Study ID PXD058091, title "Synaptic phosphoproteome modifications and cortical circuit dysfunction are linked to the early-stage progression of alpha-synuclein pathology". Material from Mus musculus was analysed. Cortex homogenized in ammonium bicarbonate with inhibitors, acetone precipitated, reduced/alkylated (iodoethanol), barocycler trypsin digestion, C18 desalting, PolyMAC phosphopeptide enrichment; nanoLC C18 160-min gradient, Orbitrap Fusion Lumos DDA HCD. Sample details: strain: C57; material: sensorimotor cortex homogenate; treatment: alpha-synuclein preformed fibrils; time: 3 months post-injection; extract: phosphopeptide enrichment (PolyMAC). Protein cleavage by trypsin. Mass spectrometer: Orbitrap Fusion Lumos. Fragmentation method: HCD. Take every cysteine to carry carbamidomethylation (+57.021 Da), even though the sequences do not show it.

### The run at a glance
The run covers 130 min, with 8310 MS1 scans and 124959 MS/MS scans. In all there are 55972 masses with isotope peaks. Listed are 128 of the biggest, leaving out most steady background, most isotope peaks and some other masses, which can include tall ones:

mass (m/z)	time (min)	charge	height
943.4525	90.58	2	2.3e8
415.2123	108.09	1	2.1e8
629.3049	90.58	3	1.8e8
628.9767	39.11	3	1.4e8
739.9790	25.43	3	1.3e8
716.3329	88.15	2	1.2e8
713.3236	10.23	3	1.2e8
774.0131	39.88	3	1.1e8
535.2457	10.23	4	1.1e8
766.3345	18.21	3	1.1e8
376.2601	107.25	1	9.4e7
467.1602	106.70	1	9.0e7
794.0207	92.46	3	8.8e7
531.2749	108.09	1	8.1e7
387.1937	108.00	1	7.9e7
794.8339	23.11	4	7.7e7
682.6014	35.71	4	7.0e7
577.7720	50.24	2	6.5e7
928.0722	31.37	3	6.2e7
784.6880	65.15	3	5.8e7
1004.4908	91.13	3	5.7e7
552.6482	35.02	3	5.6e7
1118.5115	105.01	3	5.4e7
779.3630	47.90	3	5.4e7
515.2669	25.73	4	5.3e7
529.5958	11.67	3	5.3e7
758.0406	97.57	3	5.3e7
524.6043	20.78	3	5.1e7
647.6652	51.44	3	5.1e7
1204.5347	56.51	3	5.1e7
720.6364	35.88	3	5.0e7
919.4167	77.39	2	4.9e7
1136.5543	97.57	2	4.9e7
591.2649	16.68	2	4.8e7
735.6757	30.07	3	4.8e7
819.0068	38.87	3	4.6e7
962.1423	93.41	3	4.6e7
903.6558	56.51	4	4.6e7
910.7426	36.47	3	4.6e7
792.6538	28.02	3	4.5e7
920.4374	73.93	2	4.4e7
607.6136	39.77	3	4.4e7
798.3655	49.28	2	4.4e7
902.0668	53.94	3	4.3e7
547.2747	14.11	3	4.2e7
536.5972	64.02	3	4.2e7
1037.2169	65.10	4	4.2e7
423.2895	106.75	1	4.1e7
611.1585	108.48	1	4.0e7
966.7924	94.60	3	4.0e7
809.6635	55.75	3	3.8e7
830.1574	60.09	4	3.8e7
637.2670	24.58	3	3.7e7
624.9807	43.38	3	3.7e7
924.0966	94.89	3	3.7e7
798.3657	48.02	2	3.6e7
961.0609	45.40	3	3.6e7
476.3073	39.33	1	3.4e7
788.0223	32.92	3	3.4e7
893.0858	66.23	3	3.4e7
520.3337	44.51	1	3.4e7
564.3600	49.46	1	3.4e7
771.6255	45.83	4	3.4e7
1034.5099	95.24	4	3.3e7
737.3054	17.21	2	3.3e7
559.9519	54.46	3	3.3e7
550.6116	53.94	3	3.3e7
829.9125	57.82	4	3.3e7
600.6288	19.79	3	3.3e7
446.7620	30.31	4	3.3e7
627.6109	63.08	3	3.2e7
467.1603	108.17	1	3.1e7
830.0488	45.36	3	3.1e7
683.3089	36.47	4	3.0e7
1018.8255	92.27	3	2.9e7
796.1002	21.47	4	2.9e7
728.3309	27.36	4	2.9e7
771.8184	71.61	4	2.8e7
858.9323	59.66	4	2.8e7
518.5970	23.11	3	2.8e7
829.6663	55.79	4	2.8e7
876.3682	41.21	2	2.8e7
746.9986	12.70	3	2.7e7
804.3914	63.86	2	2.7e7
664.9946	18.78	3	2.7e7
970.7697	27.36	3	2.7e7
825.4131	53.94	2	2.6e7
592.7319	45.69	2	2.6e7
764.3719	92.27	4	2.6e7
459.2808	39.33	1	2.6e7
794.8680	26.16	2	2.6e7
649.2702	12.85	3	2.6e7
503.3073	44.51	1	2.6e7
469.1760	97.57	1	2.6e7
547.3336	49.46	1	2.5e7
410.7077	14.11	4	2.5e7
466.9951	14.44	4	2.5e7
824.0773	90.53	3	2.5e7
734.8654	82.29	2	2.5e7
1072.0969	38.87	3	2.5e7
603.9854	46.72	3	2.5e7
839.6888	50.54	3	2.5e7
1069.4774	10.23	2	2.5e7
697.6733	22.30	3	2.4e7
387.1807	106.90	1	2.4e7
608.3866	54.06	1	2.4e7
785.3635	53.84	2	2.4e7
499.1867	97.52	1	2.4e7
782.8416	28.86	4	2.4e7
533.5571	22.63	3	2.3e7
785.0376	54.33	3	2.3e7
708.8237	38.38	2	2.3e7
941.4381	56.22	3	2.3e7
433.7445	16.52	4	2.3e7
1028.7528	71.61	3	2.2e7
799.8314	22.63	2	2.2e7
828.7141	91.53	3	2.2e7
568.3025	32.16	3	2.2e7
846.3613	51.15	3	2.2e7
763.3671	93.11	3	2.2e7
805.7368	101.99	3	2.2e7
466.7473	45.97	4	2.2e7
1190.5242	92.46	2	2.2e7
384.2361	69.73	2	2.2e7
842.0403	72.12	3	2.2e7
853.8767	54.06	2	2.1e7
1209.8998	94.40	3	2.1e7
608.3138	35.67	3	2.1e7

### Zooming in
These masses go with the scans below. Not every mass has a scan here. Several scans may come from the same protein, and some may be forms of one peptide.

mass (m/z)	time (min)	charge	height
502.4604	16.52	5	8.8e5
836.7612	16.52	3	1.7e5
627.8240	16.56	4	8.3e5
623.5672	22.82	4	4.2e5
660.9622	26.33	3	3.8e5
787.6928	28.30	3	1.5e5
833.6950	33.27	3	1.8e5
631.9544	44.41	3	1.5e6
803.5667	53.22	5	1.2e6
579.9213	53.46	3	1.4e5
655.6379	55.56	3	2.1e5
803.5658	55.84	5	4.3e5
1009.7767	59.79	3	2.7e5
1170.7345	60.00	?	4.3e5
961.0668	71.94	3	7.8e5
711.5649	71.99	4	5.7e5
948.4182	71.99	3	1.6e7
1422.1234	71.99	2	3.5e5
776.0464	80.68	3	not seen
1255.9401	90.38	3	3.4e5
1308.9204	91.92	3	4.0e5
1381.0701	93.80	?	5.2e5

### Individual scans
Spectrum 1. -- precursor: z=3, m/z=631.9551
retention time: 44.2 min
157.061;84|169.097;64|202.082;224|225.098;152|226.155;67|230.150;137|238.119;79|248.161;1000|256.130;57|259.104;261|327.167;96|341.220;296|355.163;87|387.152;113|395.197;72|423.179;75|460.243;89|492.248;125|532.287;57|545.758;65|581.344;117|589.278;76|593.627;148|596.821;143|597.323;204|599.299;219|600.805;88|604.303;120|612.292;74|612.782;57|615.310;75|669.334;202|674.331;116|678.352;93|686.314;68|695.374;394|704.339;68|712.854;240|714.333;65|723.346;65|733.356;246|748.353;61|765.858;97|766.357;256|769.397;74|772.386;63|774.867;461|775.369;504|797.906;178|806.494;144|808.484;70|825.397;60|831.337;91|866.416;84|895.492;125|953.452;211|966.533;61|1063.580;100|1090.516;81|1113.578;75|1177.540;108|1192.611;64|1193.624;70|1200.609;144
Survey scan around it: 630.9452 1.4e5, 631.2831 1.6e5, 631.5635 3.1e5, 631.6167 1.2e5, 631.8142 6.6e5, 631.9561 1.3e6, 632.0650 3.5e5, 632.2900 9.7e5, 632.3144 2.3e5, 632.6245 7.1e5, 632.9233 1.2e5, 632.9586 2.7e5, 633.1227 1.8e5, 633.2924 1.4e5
Candidate peptides:
1. SNGLSHSWS[Phospho]ERIPDTK 75%
2. SNGLSHS[Phospho]WSERIPDTK 25%
Protein: Disintegrin and metalloproteinase domain-containing protein 22 (Adam22, Q9R1V6)
Fragment matches (first sequence): b2 202.08; y2-H2O 230.15; y2 248.16; b3 259.10; b4-NH3 355.16; y4 460.24; precursor-H3PO4³⁺ 599.30; y10-H3PO4²⁺ 600.81; b11-H3PO4²⁺ 612.29; y11-H3PO4²⁺ 669.33; y12-H3PO4²⁺ 712.85; y13-H3PO4²⁺ 769.40; b14-H3PO4²⁺ 774.87; b14-H3PO4²⁺ M+1 775.37; y14-H3PO4²⁺ 797.91; b15-H3PO4²⁺ 825.40; y9-H3PO4 1113.58; y10-H3PO4 1200.61

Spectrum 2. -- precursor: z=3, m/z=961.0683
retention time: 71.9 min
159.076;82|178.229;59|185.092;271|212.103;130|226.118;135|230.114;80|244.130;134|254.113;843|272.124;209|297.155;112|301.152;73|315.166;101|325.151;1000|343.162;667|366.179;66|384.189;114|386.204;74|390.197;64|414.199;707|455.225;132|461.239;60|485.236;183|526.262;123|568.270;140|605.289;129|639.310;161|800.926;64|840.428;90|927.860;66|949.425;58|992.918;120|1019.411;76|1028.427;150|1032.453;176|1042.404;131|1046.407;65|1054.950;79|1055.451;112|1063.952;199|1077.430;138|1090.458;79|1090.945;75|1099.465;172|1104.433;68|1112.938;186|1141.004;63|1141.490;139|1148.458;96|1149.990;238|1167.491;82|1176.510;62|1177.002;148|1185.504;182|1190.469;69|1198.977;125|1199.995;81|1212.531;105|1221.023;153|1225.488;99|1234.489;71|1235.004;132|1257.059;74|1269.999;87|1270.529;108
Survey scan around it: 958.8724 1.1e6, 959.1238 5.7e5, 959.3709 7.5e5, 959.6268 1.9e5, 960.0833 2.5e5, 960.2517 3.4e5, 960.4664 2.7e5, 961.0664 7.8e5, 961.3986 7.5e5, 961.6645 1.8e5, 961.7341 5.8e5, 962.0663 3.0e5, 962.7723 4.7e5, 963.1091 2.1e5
Candidate peptides:
1. AASAAAT[Phospho]AAASAATAASAAS[Phospho]GSPGSGEGSAGGEK 15%
2. AASAAATAAAS[Phospho]AATAASAAS[Phospho]GSPGSGEGSAGGEK 15%
3. AASAAAT[Phospho]AAASAATAAS[Phospho]AASGSPGSGEGSAGGEK 10%
4. AASAAATAAAS[Phospho]AATAAS[Phospho]AASGSPGSGEGSAGGEK 10%
Protein: Transcription intermediary factor 1-beta (Trim28, Q62318), if the peptide is right
Fragment matches (first sequence): b3-H2O 212.10; b3 230.11; b4 301.15; y3-H2O 315.17; y4 390.20; y5 461.24; b7-H3PO4 526.26; y7 605.29; y12 1032.45; b14 1167.49; y14 1176.51

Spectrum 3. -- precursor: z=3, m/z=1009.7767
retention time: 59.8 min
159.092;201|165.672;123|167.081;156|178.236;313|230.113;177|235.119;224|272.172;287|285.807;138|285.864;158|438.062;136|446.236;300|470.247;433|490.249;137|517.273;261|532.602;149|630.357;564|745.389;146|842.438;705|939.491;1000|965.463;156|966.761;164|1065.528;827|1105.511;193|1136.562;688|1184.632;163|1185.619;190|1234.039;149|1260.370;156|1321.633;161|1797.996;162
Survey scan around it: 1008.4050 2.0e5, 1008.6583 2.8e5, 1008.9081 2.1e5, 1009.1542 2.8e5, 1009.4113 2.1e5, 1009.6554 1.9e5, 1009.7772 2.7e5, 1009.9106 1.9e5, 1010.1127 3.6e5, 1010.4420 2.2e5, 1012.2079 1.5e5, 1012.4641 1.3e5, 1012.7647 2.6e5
Candidate peptides:
1. GSWPHPTGLDGGSGETQEAGS[Phospho]PPDLASSPR 90%
Protein: Transmembrane protein 200C (Tmem200c, J3QK46)
Fragment matches: imm. W 159.09; int. TQ 230.11; int. PH 235.12; y2 272.17; y4 446.24; y9²⁺ 470.25; y5 517.27; y6 630.36; y7 745.39; y8 842.44; y9 939.49; y11-H3PO4 1065.53; b11 1105.51; y12-H3PO4 1136.56

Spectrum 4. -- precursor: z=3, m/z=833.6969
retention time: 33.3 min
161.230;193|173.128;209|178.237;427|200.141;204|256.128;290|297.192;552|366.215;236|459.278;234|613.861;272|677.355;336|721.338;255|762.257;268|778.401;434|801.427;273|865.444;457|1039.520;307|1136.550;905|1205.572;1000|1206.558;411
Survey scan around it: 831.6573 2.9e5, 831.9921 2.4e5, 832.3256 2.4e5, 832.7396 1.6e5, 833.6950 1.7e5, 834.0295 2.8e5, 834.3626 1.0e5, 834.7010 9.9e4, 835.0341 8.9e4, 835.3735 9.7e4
Candidate peptides:
1. SNSTETLS[Phospho]PAKS[Phospho]PSSSTGSIASSR 25%
2. S[Phospho]NSTETLSPAKS[Phospho]PSSSTGSIASSR 25%
3. SNS[Phospho]TETLSPAKS[Phospho]PSSSTGSIASSR 10%
4. S[Phospho]NSTETLS[Phospho]PAKSPSSSTGSIASSR 10%
Protein: Disintegrin and metalloproteinase domain-containing protein 22 (Adam22, Q9R1V6), if the peptide is right
Fragment matches (first sequence): int. PAK 297.19; y7 677.36; y8 778.40; y9 865.44; y12 1136.55; y13-H3PO4 1205.57

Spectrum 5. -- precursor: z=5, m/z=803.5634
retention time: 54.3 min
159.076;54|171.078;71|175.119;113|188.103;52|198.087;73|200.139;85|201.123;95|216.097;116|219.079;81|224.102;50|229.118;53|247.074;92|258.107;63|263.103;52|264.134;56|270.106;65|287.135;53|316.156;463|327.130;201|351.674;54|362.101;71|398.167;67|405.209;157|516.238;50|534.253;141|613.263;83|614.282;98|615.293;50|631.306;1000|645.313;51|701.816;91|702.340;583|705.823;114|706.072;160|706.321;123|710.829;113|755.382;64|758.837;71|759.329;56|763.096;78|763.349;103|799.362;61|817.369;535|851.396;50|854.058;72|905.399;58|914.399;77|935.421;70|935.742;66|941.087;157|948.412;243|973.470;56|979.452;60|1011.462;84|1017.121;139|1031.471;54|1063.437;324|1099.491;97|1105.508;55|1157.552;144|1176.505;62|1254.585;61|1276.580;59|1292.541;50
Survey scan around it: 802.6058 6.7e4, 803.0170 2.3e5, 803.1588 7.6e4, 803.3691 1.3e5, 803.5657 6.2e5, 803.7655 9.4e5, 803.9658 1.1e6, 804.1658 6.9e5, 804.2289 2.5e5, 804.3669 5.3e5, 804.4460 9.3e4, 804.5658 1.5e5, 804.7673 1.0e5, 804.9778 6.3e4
Candidate peptides:
1. [Acetyl]-AGYLSPAAYMYVEEQEYLQAYEDVLERY[Phospho]KDER 45%
2. [Acetyl]-AGYLSPAAYMYVEEQEY[Phospho]LQAYEDVLERYKDER 5%
Protein: Dystonin (Dst, Q91ZU6), if the peptide is right
Fragment matches (first sequence): b2 171.08; y1 175.12; y2-NH3 287.14; int. YLQ 405.21; b5-H2O 516.24; b5 534.25; b6 631.31; y10²⁺ 701.82; b7 702.34; b8-H2O 755.38

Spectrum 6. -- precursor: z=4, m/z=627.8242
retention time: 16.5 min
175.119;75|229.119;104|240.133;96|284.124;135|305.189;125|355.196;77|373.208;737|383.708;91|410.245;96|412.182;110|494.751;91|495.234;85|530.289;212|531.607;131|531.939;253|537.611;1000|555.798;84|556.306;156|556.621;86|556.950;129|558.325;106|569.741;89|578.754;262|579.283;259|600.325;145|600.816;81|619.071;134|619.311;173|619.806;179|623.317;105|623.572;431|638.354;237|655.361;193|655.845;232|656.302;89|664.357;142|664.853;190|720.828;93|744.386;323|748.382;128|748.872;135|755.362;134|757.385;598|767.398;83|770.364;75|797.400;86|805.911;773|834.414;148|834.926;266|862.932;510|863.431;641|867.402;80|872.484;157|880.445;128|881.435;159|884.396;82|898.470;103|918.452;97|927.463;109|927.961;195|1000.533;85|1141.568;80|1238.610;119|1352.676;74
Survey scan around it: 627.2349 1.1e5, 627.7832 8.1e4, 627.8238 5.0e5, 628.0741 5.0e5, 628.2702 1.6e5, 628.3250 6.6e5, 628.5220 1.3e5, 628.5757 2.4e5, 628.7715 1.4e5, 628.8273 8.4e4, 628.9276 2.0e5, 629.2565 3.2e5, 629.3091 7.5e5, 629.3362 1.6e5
Candidate peptides:
1. QGKLEVEGGPGEQAQQKGEGKPEK 99%
Protein: Transcription elongation factor A protein-like 5 (Tceal5, Q8CCT4)
Fragment matches: int. EV 229.12; int. PGE 284.12; y3-H2O 355.20; y3 373.21; b7-H2O²⁺ 383.71; b4-NH3 410.25; int. PGEQ 412.18; y15³⁺ 537.61; y10-H2O²⁺ 555.80; b5 556.31; y16³⁺ 556.62; y5 558.33; y11²⁺ 600.33; precursor-H2O⁴⁺ 623.32; precursor-NH3⁴⁺ 623.57; b6-NH3 638.35; y12-NH3²⁺ 655.85; y12²⁺ 664.36; y12²⁺ M+1 664.85; y7 744.39; y14-H2O²⁺ 748.38; y14-NH3²⁺ 748.87; y14²⁺ 757.39; b7-NH3 767.40; y15-NH3²⁺ 797.40; y15²⁺ 805.91; y16²⁺ 834.41; y17²⁺ 862.93; y17²⁺ M+1 863.43; y8 872.48; b9-H2O 880.45; b9-NH3 881.44; b9 898.47; y18-H2O²⁺ 918.45; y18²⁺ 927.46; y18²⁺ M+1 927.96; y9 1000.53

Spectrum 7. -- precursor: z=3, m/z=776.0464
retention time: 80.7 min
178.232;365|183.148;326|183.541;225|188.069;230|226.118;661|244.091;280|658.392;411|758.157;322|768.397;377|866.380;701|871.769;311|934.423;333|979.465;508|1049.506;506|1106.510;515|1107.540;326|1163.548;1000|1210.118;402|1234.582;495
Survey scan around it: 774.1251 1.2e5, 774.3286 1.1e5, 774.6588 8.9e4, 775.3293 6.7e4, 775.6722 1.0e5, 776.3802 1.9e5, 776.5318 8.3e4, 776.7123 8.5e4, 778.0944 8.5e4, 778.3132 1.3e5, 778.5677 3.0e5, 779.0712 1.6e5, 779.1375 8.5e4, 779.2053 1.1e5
Candidate peptides:
1. GRSGS[Phospho]IVELLAGGGSSCSPVLSR 50%
2. GRS[Phospho]GSIVELLAGGGSSCSPVLSR 40%
Protein: Huntingtin (Htt, P42859)
Fragment matches (first sequence): y6 658.39; b8-H3PO4 768.40; b8 866.38; b9 979.47; y10 1049.51; y11 1106.51; y12 1163.55; y13 1234.58

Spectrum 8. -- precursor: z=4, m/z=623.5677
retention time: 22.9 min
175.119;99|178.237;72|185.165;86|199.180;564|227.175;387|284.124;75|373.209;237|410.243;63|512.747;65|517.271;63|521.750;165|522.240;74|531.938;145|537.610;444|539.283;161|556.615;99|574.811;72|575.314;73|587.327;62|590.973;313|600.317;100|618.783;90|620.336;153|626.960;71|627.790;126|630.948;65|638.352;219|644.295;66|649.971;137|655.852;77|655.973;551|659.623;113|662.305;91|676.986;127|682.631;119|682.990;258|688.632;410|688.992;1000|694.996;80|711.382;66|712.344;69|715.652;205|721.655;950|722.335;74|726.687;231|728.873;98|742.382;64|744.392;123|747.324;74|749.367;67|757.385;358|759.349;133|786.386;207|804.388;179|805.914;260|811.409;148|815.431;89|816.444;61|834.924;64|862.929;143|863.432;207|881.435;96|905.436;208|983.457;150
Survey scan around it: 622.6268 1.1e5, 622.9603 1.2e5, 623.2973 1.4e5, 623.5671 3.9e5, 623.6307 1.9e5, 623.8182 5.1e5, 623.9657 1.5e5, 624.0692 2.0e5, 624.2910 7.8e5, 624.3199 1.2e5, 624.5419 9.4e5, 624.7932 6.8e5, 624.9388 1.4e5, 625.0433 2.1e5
Compared with scan 6, the neutral mass is about 17.03 Da lighter. Recurring here: that scan's y3, y7, y11²⁺, y14²⁺, y15²⁺, y15³⁺, y16³⁺ and y17²⁺. Shifted by that mass: that scan's b5 to 539.28, b9 to 881.44.
Candidate peptides:
1. [Gln->pyro-Glu]-QGKLEVEGGPGEQAQQKGEGKPEK 90%
Protein: Transcription elongation factor A protein-like 5 (Tceal5, Q8CCT4)
Fragment matches: int. PGE 284.12; y3 373.21; b4 410.24; y15³⁺ 537.61; b5 539.28; y16³⁺ 556.62; y11²⁺ 600.32; b6-H2O 620.34; b6 638.35; y13²⁺ 728.87; y7 744.39; y14²⁺ 757.39; y15²⁺ 805.91; y17²⁺ 862.93; b9-H2O 863.43; b9 881.44

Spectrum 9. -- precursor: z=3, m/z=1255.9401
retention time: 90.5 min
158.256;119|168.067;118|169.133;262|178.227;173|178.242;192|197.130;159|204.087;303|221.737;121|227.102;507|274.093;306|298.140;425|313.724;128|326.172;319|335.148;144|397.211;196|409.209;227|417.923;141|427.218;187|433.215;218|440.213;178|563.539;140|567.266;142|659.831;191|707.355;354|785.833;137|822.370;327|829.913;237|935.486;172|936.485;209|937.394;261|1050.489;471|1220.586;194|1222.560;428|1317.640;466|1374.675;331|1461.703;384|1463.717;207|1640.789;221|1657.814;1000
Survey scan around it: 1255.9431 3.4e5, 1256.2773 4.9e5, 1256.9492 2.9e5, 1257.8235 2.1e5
Candidate peptides:
1. LAS[Phospho]PSGSTSSGLEVVAPEVTSAPVSGPGILDDSATICR with an M+1 precursor 35%
2. LASPS[Phospho]GSTSSGLEVVAPEVTSAPVSGPGILDDSATICR with an M+1 precursor 10%
3. LASPSGS[Phospho]TSSGLEVVAPEVTSAPVSGPGILDDSATICR with an M+1 precursor 10%
4. LASPSGSTS[Phospho]SGLEVVAPEVTSAPVSGPGILDDSATICR with an M+1 precursor 10%
Protein: Transcription intermediary factor 1-beta (Trim28, Q62318), if the peptide is right
Fragment matches (first sequence): int. PE 227.10; int. APE 298.14; int. PEV 326.17; y2 335.15; int. PEVT 427.22; y6 707.36; y7 822.37; y8 937.39; y9 1050.49; y11 1220.59; y12 1317.64; y13 1374.68; y14 1461.70; y16-NH3 1640.79; y16 1657.81

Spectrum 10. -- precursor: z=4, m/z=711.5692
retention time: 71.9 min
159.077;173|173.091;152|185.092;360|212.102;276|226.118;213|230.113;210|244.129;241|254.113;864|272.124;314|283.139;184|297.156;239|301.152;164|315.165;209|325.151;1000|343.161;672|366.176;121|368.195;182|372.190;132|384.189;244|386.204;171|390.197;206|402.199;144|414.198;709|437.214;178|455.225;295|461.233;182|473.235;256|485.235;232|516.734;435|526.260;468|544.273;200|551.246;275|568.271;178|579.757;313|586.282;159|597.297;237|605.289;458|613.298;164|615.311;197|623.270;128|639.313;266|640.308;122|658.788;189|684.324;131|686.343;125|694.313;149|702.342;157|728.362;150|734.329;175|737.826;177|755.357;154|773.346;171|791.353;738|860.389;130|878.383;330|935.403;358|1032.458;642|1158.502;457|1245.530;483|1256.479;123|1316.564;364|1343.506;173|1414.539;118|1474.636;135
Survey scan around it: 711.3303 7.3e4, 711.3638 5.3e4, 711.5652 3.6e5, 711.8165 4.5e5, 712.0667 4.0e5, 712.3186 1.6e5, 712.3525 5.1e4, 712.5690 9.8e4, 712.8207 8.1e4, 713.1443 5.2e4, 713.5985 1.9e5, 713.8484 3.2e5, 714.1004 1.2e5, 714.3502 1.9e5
Candidate peptides:
1. [Acetyl]-AASAAATAAASAATAASAASGS[Phospho]PGSGEGSAGGEK 90%
Protein: Transcription intermediary factor 1-beta (Trim28, Q62318)
Fragment matches: int. AS 159.08; int. AT 173.09; b2 185.09; int. ASA-H2O 212.10; int. ASA 230.11; a3 244.13; b3-H2O 254.11; b3 272.12; int. ASAA 301.15; y3-H2O 315.17; b4-H2O 325.15; b4 343.16; y4-H2O 372.19; a5 386.20; y4 390.20; b5 414.20; y5 461.23; b6 485.24; y12²⁺ 516.73; y13-H3PO4²⁺ 551.25; b7-H2O 568.27; y14-H3PO4²⁺ 579.76; b7 586.28; y7 605.29; y15-H3PO4²⁺ 623.27; b8-H2O 639.31; y16-H3PO4²⁺ 658.79; y17-H3PO4²⁺ 694.31; b9 728.36; y8 734.33; y18-H3PO4²⁺ 737.83; y9-H2O 773.35; y9 791.35; y10 878.38; y11 935.40; y12 1032.46; y14-H3PO4 1158.50; y15-H3PO4 1245.53; y14 1256.48; y16-H3PO4 1316.56; y15 1343.51; y16 1414.54; y18-H3PO4 1474.64

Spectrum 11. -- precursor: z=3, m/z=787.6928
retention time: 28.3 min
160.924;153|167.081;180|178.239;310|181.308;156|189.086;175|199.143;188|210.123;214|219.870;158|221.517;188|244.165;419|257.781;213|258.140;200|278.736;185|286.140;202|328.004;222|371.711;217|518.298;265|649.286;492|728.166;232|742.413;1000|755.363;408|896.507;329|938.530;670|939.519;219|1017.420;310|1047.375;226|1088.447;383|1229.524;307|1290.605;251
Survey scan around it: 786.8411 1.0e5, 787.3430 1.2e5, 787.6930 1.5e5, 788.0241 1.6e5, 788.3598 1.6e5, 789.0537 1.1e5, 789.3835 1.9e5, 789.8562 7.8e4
Candidate peptides:
1. STSASSHACQAAS[Phospho]PPVPAAASTPK 90%
Protein: Dystonin (Dst, Q91ZU6)
Fragment matches: b2 189.09; y2 244.17; int. STP 286.14; y8²⁺ 371.71; y11²⁺ 518.30; y8 742.41; y10 938.53; b10 1017.42; b11 1088.45

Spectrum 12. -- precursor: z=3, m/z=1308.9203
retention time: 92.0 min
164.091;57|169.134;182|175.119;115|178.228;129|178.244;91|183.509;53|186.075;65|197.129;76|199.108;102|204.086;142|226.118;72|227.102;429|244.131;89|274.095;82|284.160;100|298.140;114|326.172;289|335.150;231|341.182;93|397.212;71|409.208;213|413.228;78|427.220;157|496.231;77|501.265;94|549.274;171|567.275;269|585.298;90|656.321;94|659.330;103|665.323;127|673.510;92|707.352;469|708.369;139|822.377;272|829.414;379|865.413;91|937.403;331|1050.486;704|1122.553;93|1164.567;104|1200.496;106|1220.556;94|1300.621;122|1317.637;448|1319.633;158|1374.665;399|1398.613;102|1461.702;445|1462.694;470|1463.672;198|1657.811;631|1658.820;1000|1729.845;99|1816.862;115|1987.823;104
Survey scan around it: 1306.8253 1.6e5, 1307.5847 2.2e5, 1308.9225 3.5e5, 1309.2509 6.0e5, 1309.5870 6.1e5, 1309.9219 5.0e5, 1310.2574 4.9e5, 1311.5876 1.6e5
Candidate peptides:
1. LAS[Phospho]PSGS[Phospho]TSS[Phospho]GLEVVAPEVTSAPVSGPGILDDSATICR 10%
2. LAS[Phospho]PS[Phospho]GSTSS[Phospho]GLEVVAPEVTSAPVSGPGILDDSATICR 10%
3. LAS[Phospho]PS[Phospho]GSTS[Phospho]SGLEVVAPEVTSAPVSGPGILDDSATICR 10%
4. LAS[Phospho]PS[Phospho]GS[Phospho]TSSGLEVVAPEVTSAPVSGPGILDDSATICR 10%
Protein: Transcription intermediary factor 1-beta (Trim28, Q62318), if the peptide is right
Fragment matches (first sequence): int. PV-CO 169.13; y1 175.12; int. PV 197.13; int. PE-CO 199.11; int. VSG-H2O 226.12; int. PE 227.10; int. VSG 244.13; int. PVS 284.16; int. APE 298.14; int. PEV 326.17; y2 335.15; int. PVSG 341.18; int. PEVT 427.22; y4 549.27; y12²⁺ 659.33; y6 707.35; y7 822.38; y16²⁺ 829.41; y8 937.40; y9 1050.49; y12-NH3 1300.62; y12 1317.64; y13 1374.67; y14 1461.70; y14 M+1 1462.69; y16 1657.81; y16 M+1 1658.82

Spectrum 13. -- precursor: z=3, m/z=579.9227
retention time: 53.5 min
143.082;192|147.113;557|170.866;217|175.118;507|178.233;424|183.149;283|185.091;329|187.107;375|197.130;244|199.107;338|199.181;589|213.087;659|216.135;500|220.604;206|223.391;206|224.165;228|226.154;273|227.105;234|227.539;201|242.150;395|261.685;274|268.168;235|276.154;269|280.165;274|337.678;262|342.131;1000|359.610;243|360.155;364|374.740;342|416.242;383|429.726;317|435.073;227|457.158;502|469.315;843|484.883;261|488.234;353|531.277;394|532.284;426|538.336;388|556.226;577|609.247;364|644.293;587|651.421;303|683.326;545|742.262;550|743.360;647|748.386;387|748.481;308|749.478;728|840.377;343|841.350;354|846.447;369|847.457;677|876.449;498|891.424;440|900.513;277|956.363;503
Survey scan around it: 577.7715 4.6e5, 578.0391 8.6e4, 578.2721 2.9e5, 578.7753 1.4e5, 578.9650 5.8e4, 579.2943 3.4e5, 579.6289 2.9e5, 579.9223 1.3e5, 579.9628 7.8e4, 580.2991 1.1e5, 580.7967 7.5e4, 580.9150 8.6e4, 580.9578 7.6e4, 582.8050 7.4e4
Candidate peptides:
1. LLDPEDVDVSS[Phospho]PDEK 85%
2. LLDPEDVDVS[Phospho]SPDEK 15%
Protein: Dystonin (Dst, Q91ZU6)
Fragment matches (first sequence): y1 147.11; a2 199.18; y2 276.15; int. DPE 342.13; int. DPED 457.16; y4 488.23; int. PEDVD 556.23; y6-H3PO4 644.29; b6 683.33; y6 742.26; y7-H3PO4 743.36; y7 841.35; y8 956.36

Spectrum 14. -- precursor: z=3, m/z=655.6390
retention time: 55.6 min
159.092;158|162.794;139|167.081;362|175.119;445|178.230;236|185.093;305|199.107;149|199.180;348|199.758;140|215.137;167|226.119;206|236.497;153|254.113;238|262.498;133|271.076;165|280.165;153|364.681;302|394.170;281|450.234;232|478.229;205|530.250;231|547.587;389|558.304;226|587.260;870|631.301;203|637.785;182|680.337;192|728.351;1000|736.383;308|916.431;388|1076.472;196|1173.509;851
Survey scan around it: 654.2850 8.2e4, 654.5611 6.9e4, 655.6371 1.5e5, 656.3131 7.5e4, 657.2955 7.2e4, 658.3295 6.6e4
Candidate peptides:
1. LLS[Phospho]PSLTPCSTPTHMSR 90%
2. LLSPS[Phospho]LTPCSTPTHMSR 5%
Protein: PDZ domain-containing protein 2 (Pdzd2, E9Q1M1)
Fragment matches (first sequence): int. PS-H2O 167.08; y1 175.12; int. PS 185.09; int. TP 199.11; a2 199.18; y6²⁺ 364.68; b3 394.17; y4 530.25; y10²⁺ 587.26; y5 631.30; y11²⁺ 637.79; y6 728.35; y8 916.43; y9 1076.47; y10 1173.51

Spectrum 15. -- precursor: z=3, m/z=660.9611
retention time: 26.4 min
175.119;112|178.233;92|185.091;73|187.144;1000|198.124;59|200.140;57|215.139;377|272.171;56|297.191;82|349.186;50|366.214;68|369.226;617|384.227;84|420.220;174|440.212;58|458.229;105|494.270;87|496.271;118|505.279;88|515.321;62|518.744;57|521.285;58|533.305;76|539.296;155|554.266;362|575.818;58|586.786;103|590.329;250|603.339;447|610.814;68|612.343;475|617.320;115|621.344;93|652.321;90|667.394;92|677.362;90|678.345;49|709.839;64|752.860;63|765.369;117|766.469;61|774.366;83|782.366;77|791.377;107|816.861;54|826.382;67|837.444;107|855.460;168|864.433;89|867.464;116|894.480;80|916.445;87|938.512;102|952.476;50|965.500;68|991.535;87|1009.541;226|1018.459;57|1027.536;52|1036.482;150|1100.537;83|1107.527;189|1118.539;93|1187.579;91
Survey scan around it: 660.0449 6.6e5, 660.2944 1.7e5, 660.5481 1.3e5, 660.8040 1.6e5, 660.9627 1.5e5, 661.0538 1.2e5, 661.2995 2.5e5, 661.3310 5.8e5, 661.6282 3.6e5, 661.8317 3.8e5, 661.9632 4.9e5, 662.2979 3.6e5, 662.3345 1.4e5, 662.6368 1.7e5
Candidate peptides:
1. TLSPAKS[Phospho]PSSS[Phospho]TGSIASSR 20%
2. TLSPAKS[Phospho]PSSST[Phospho]GSIASSR 20%
3. TLSPAKS[Phospho]PS[Phospho]SSTGSIASSR 20%
4. TLS[Phospho]PAKSPS[Phospho]SSTGSIASSR 5%
Protein: Disintegrin and metalloproteinase domain-containing protein 22 (Adam22, Q9R1V6), if the peptide is right
Fragment matches (first sequence): y1 175.12; a2 187.14; b2 215.14; y3 349.19; int. SPAK 384.23; y4 420.22; b10²⁺ 518.74; y5 533.31; b7-H3PO4 667.39; y7 677.36; b7 765.37; y16-H3PO4²⁺ 791.38; b16²⁺ 816.86; b10-H3PO4 938.51; b10-H2O 1018.46; b10 1036.48; y12-H3PO4 1118.54

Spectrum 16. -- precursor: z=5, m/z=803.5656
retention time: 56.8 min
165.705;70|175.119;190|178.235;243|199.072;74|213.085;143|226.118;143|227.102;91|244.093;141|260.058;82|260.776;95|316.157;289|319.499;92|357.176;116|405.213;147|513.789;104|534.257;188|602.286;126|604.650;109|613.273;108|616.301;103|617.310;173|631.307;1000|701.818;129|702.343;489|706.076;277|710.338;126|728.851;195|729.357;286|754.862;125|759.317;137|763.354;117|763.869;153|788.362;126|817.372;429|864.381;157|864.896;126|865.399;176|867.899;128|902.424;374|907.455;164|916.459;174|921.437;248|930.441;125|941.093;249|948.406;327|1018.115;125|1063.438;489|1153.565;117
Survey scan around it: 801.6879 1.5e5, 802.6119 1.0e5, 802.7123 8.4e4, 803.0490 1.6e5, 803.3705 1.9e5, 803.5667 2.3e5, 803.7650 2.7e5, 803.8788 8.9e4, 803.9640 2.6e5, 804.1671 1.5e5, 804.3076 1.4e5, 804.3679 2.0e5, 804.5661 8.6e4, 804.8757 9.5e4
Candidate peptides:
1. [Acetyl]-AGYLSPAAYMYVEEQEYLQAYEDVLERY[Phospho]KDER 40%
2. [Acetyl]-AGYLSPAAYMYVEEQEY[Phospho]LQAYEDVLERYKDER 5%
3. [Acetyl]-AGYLSPAAYMYVEEQEYLQAY[Phospho]EDVLERYKDER 5%
Protein: Dystonin (Dst, Q91ZU6), if the peptide is right
Fragment matches (first sequence): y1 175.12; int. YLQ 405.21; b5 534.26; b6 631.31; y10²⁺ 701.82; b7 702.34

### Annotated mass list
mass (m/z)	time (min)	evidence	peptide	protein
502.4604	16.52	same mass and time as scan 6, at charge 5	QGKLEVEGGPGEQAQQKGEGKPEK	Tceal5
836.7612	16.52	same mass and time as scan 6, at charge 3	QGKLEVEGGPGEQAQQKGEGKPEK	Tceal5
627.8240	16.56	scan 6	QGKLEVEGGPGEQAQQKGEGKPEK	Tceal5
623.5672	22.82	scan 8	[Gln->pyro-Glu]-QGKLEVEGGPGEQAQQKGEGKPEK	Tceal5
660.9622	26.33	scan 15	TLSPAKS[Phospho]PSSS[Phospho]TGSIASSR (only a guess)	Adam22, if the peptide is right
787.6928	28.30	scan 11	STSASSHACQAAS[Phospho]PPVPAAASTPK	Dst
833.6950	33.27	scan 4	SNSTETLS[Phospho]PAKS[Phospho]PSSSTGSIASSR (only a guess)	Adam22, if the peptide is right
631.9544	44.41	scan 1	SNGLSHSWS[Phospho]ERIPDTK (site uncertain)	Adam22
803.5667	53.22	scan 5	[Acetyl]-AGYLSPAAYMYVEEQEYLQAYEDVLERY[Phospho]KDER (only a guess)	Dst, if the peptide is right
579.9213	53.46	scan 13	LLDPEDVDVSS[Phospho]PDEK (site uncertain)	Dst
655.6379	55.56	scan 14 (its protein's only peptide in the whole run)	LLS[Phospho]PSLTPCSTPTHMSR (site uncertain)	Pdzd2 (rests on one peptide)
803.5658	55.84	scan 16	[Acetyl]-AGYLSPAAYMYVEEQEYLQAYEDVLERY[Phospho]KDER (only a guess)	Dst, if the peptide is right
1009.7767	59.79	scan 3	GSWPHPTGLDGGSGETQEAGS[Phospho]PPDLASSPR	Tmem200c
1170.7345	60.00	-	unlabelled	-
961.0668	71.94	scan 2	AASAAAT[Phospho]AAASAATAASAAS[Phospho]GSPGSGEGSAGGEK (only a guess)	Trim28, if the peptide is right
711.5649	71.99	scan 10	[Acetyl]-AASAAATAAASAATAASAASGS[Phospho]PGSGEGSAGGEK	Trim28
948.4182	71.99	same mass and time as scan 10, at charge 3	[Acetyl]-AASAAATAAASAATAASAASGS[Phospho]PGSGEGSAGGEK	Trim28
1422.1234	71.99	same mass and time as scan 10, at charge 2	[Acetyl]-AASAAATAAASAATAASAASGS[Phospho]PGSGEGSAGGEK	Trim28
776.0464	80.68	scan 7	GRSGS[Phospho]IVELLAGGGSSCSPVLSR (site uncertain)	Htt
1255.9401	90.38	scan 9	LAS[Phospho]PSGSTSSGLEVVAPEVTSAPVSGPGILDDSATICR with an M+1 precursor (only a guess)	Trim28, if the peptide is right
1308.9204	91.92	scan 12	LAS[Phospho]PSGS[Phospho]TSS[Phospho]GLEVVAPEVTSAPVSGPGILDDSATICR (only a guess)	Trim28, if the peptide is right
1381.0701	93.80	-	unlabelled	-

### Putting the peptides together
- Scans 11 and 13: 2 peptides of Dystonin (Dst, Q91ZU6). These scans cover residues 227-241 and 7242-7265 of its 7393 residues. Scans 5 and 16 may belong here too.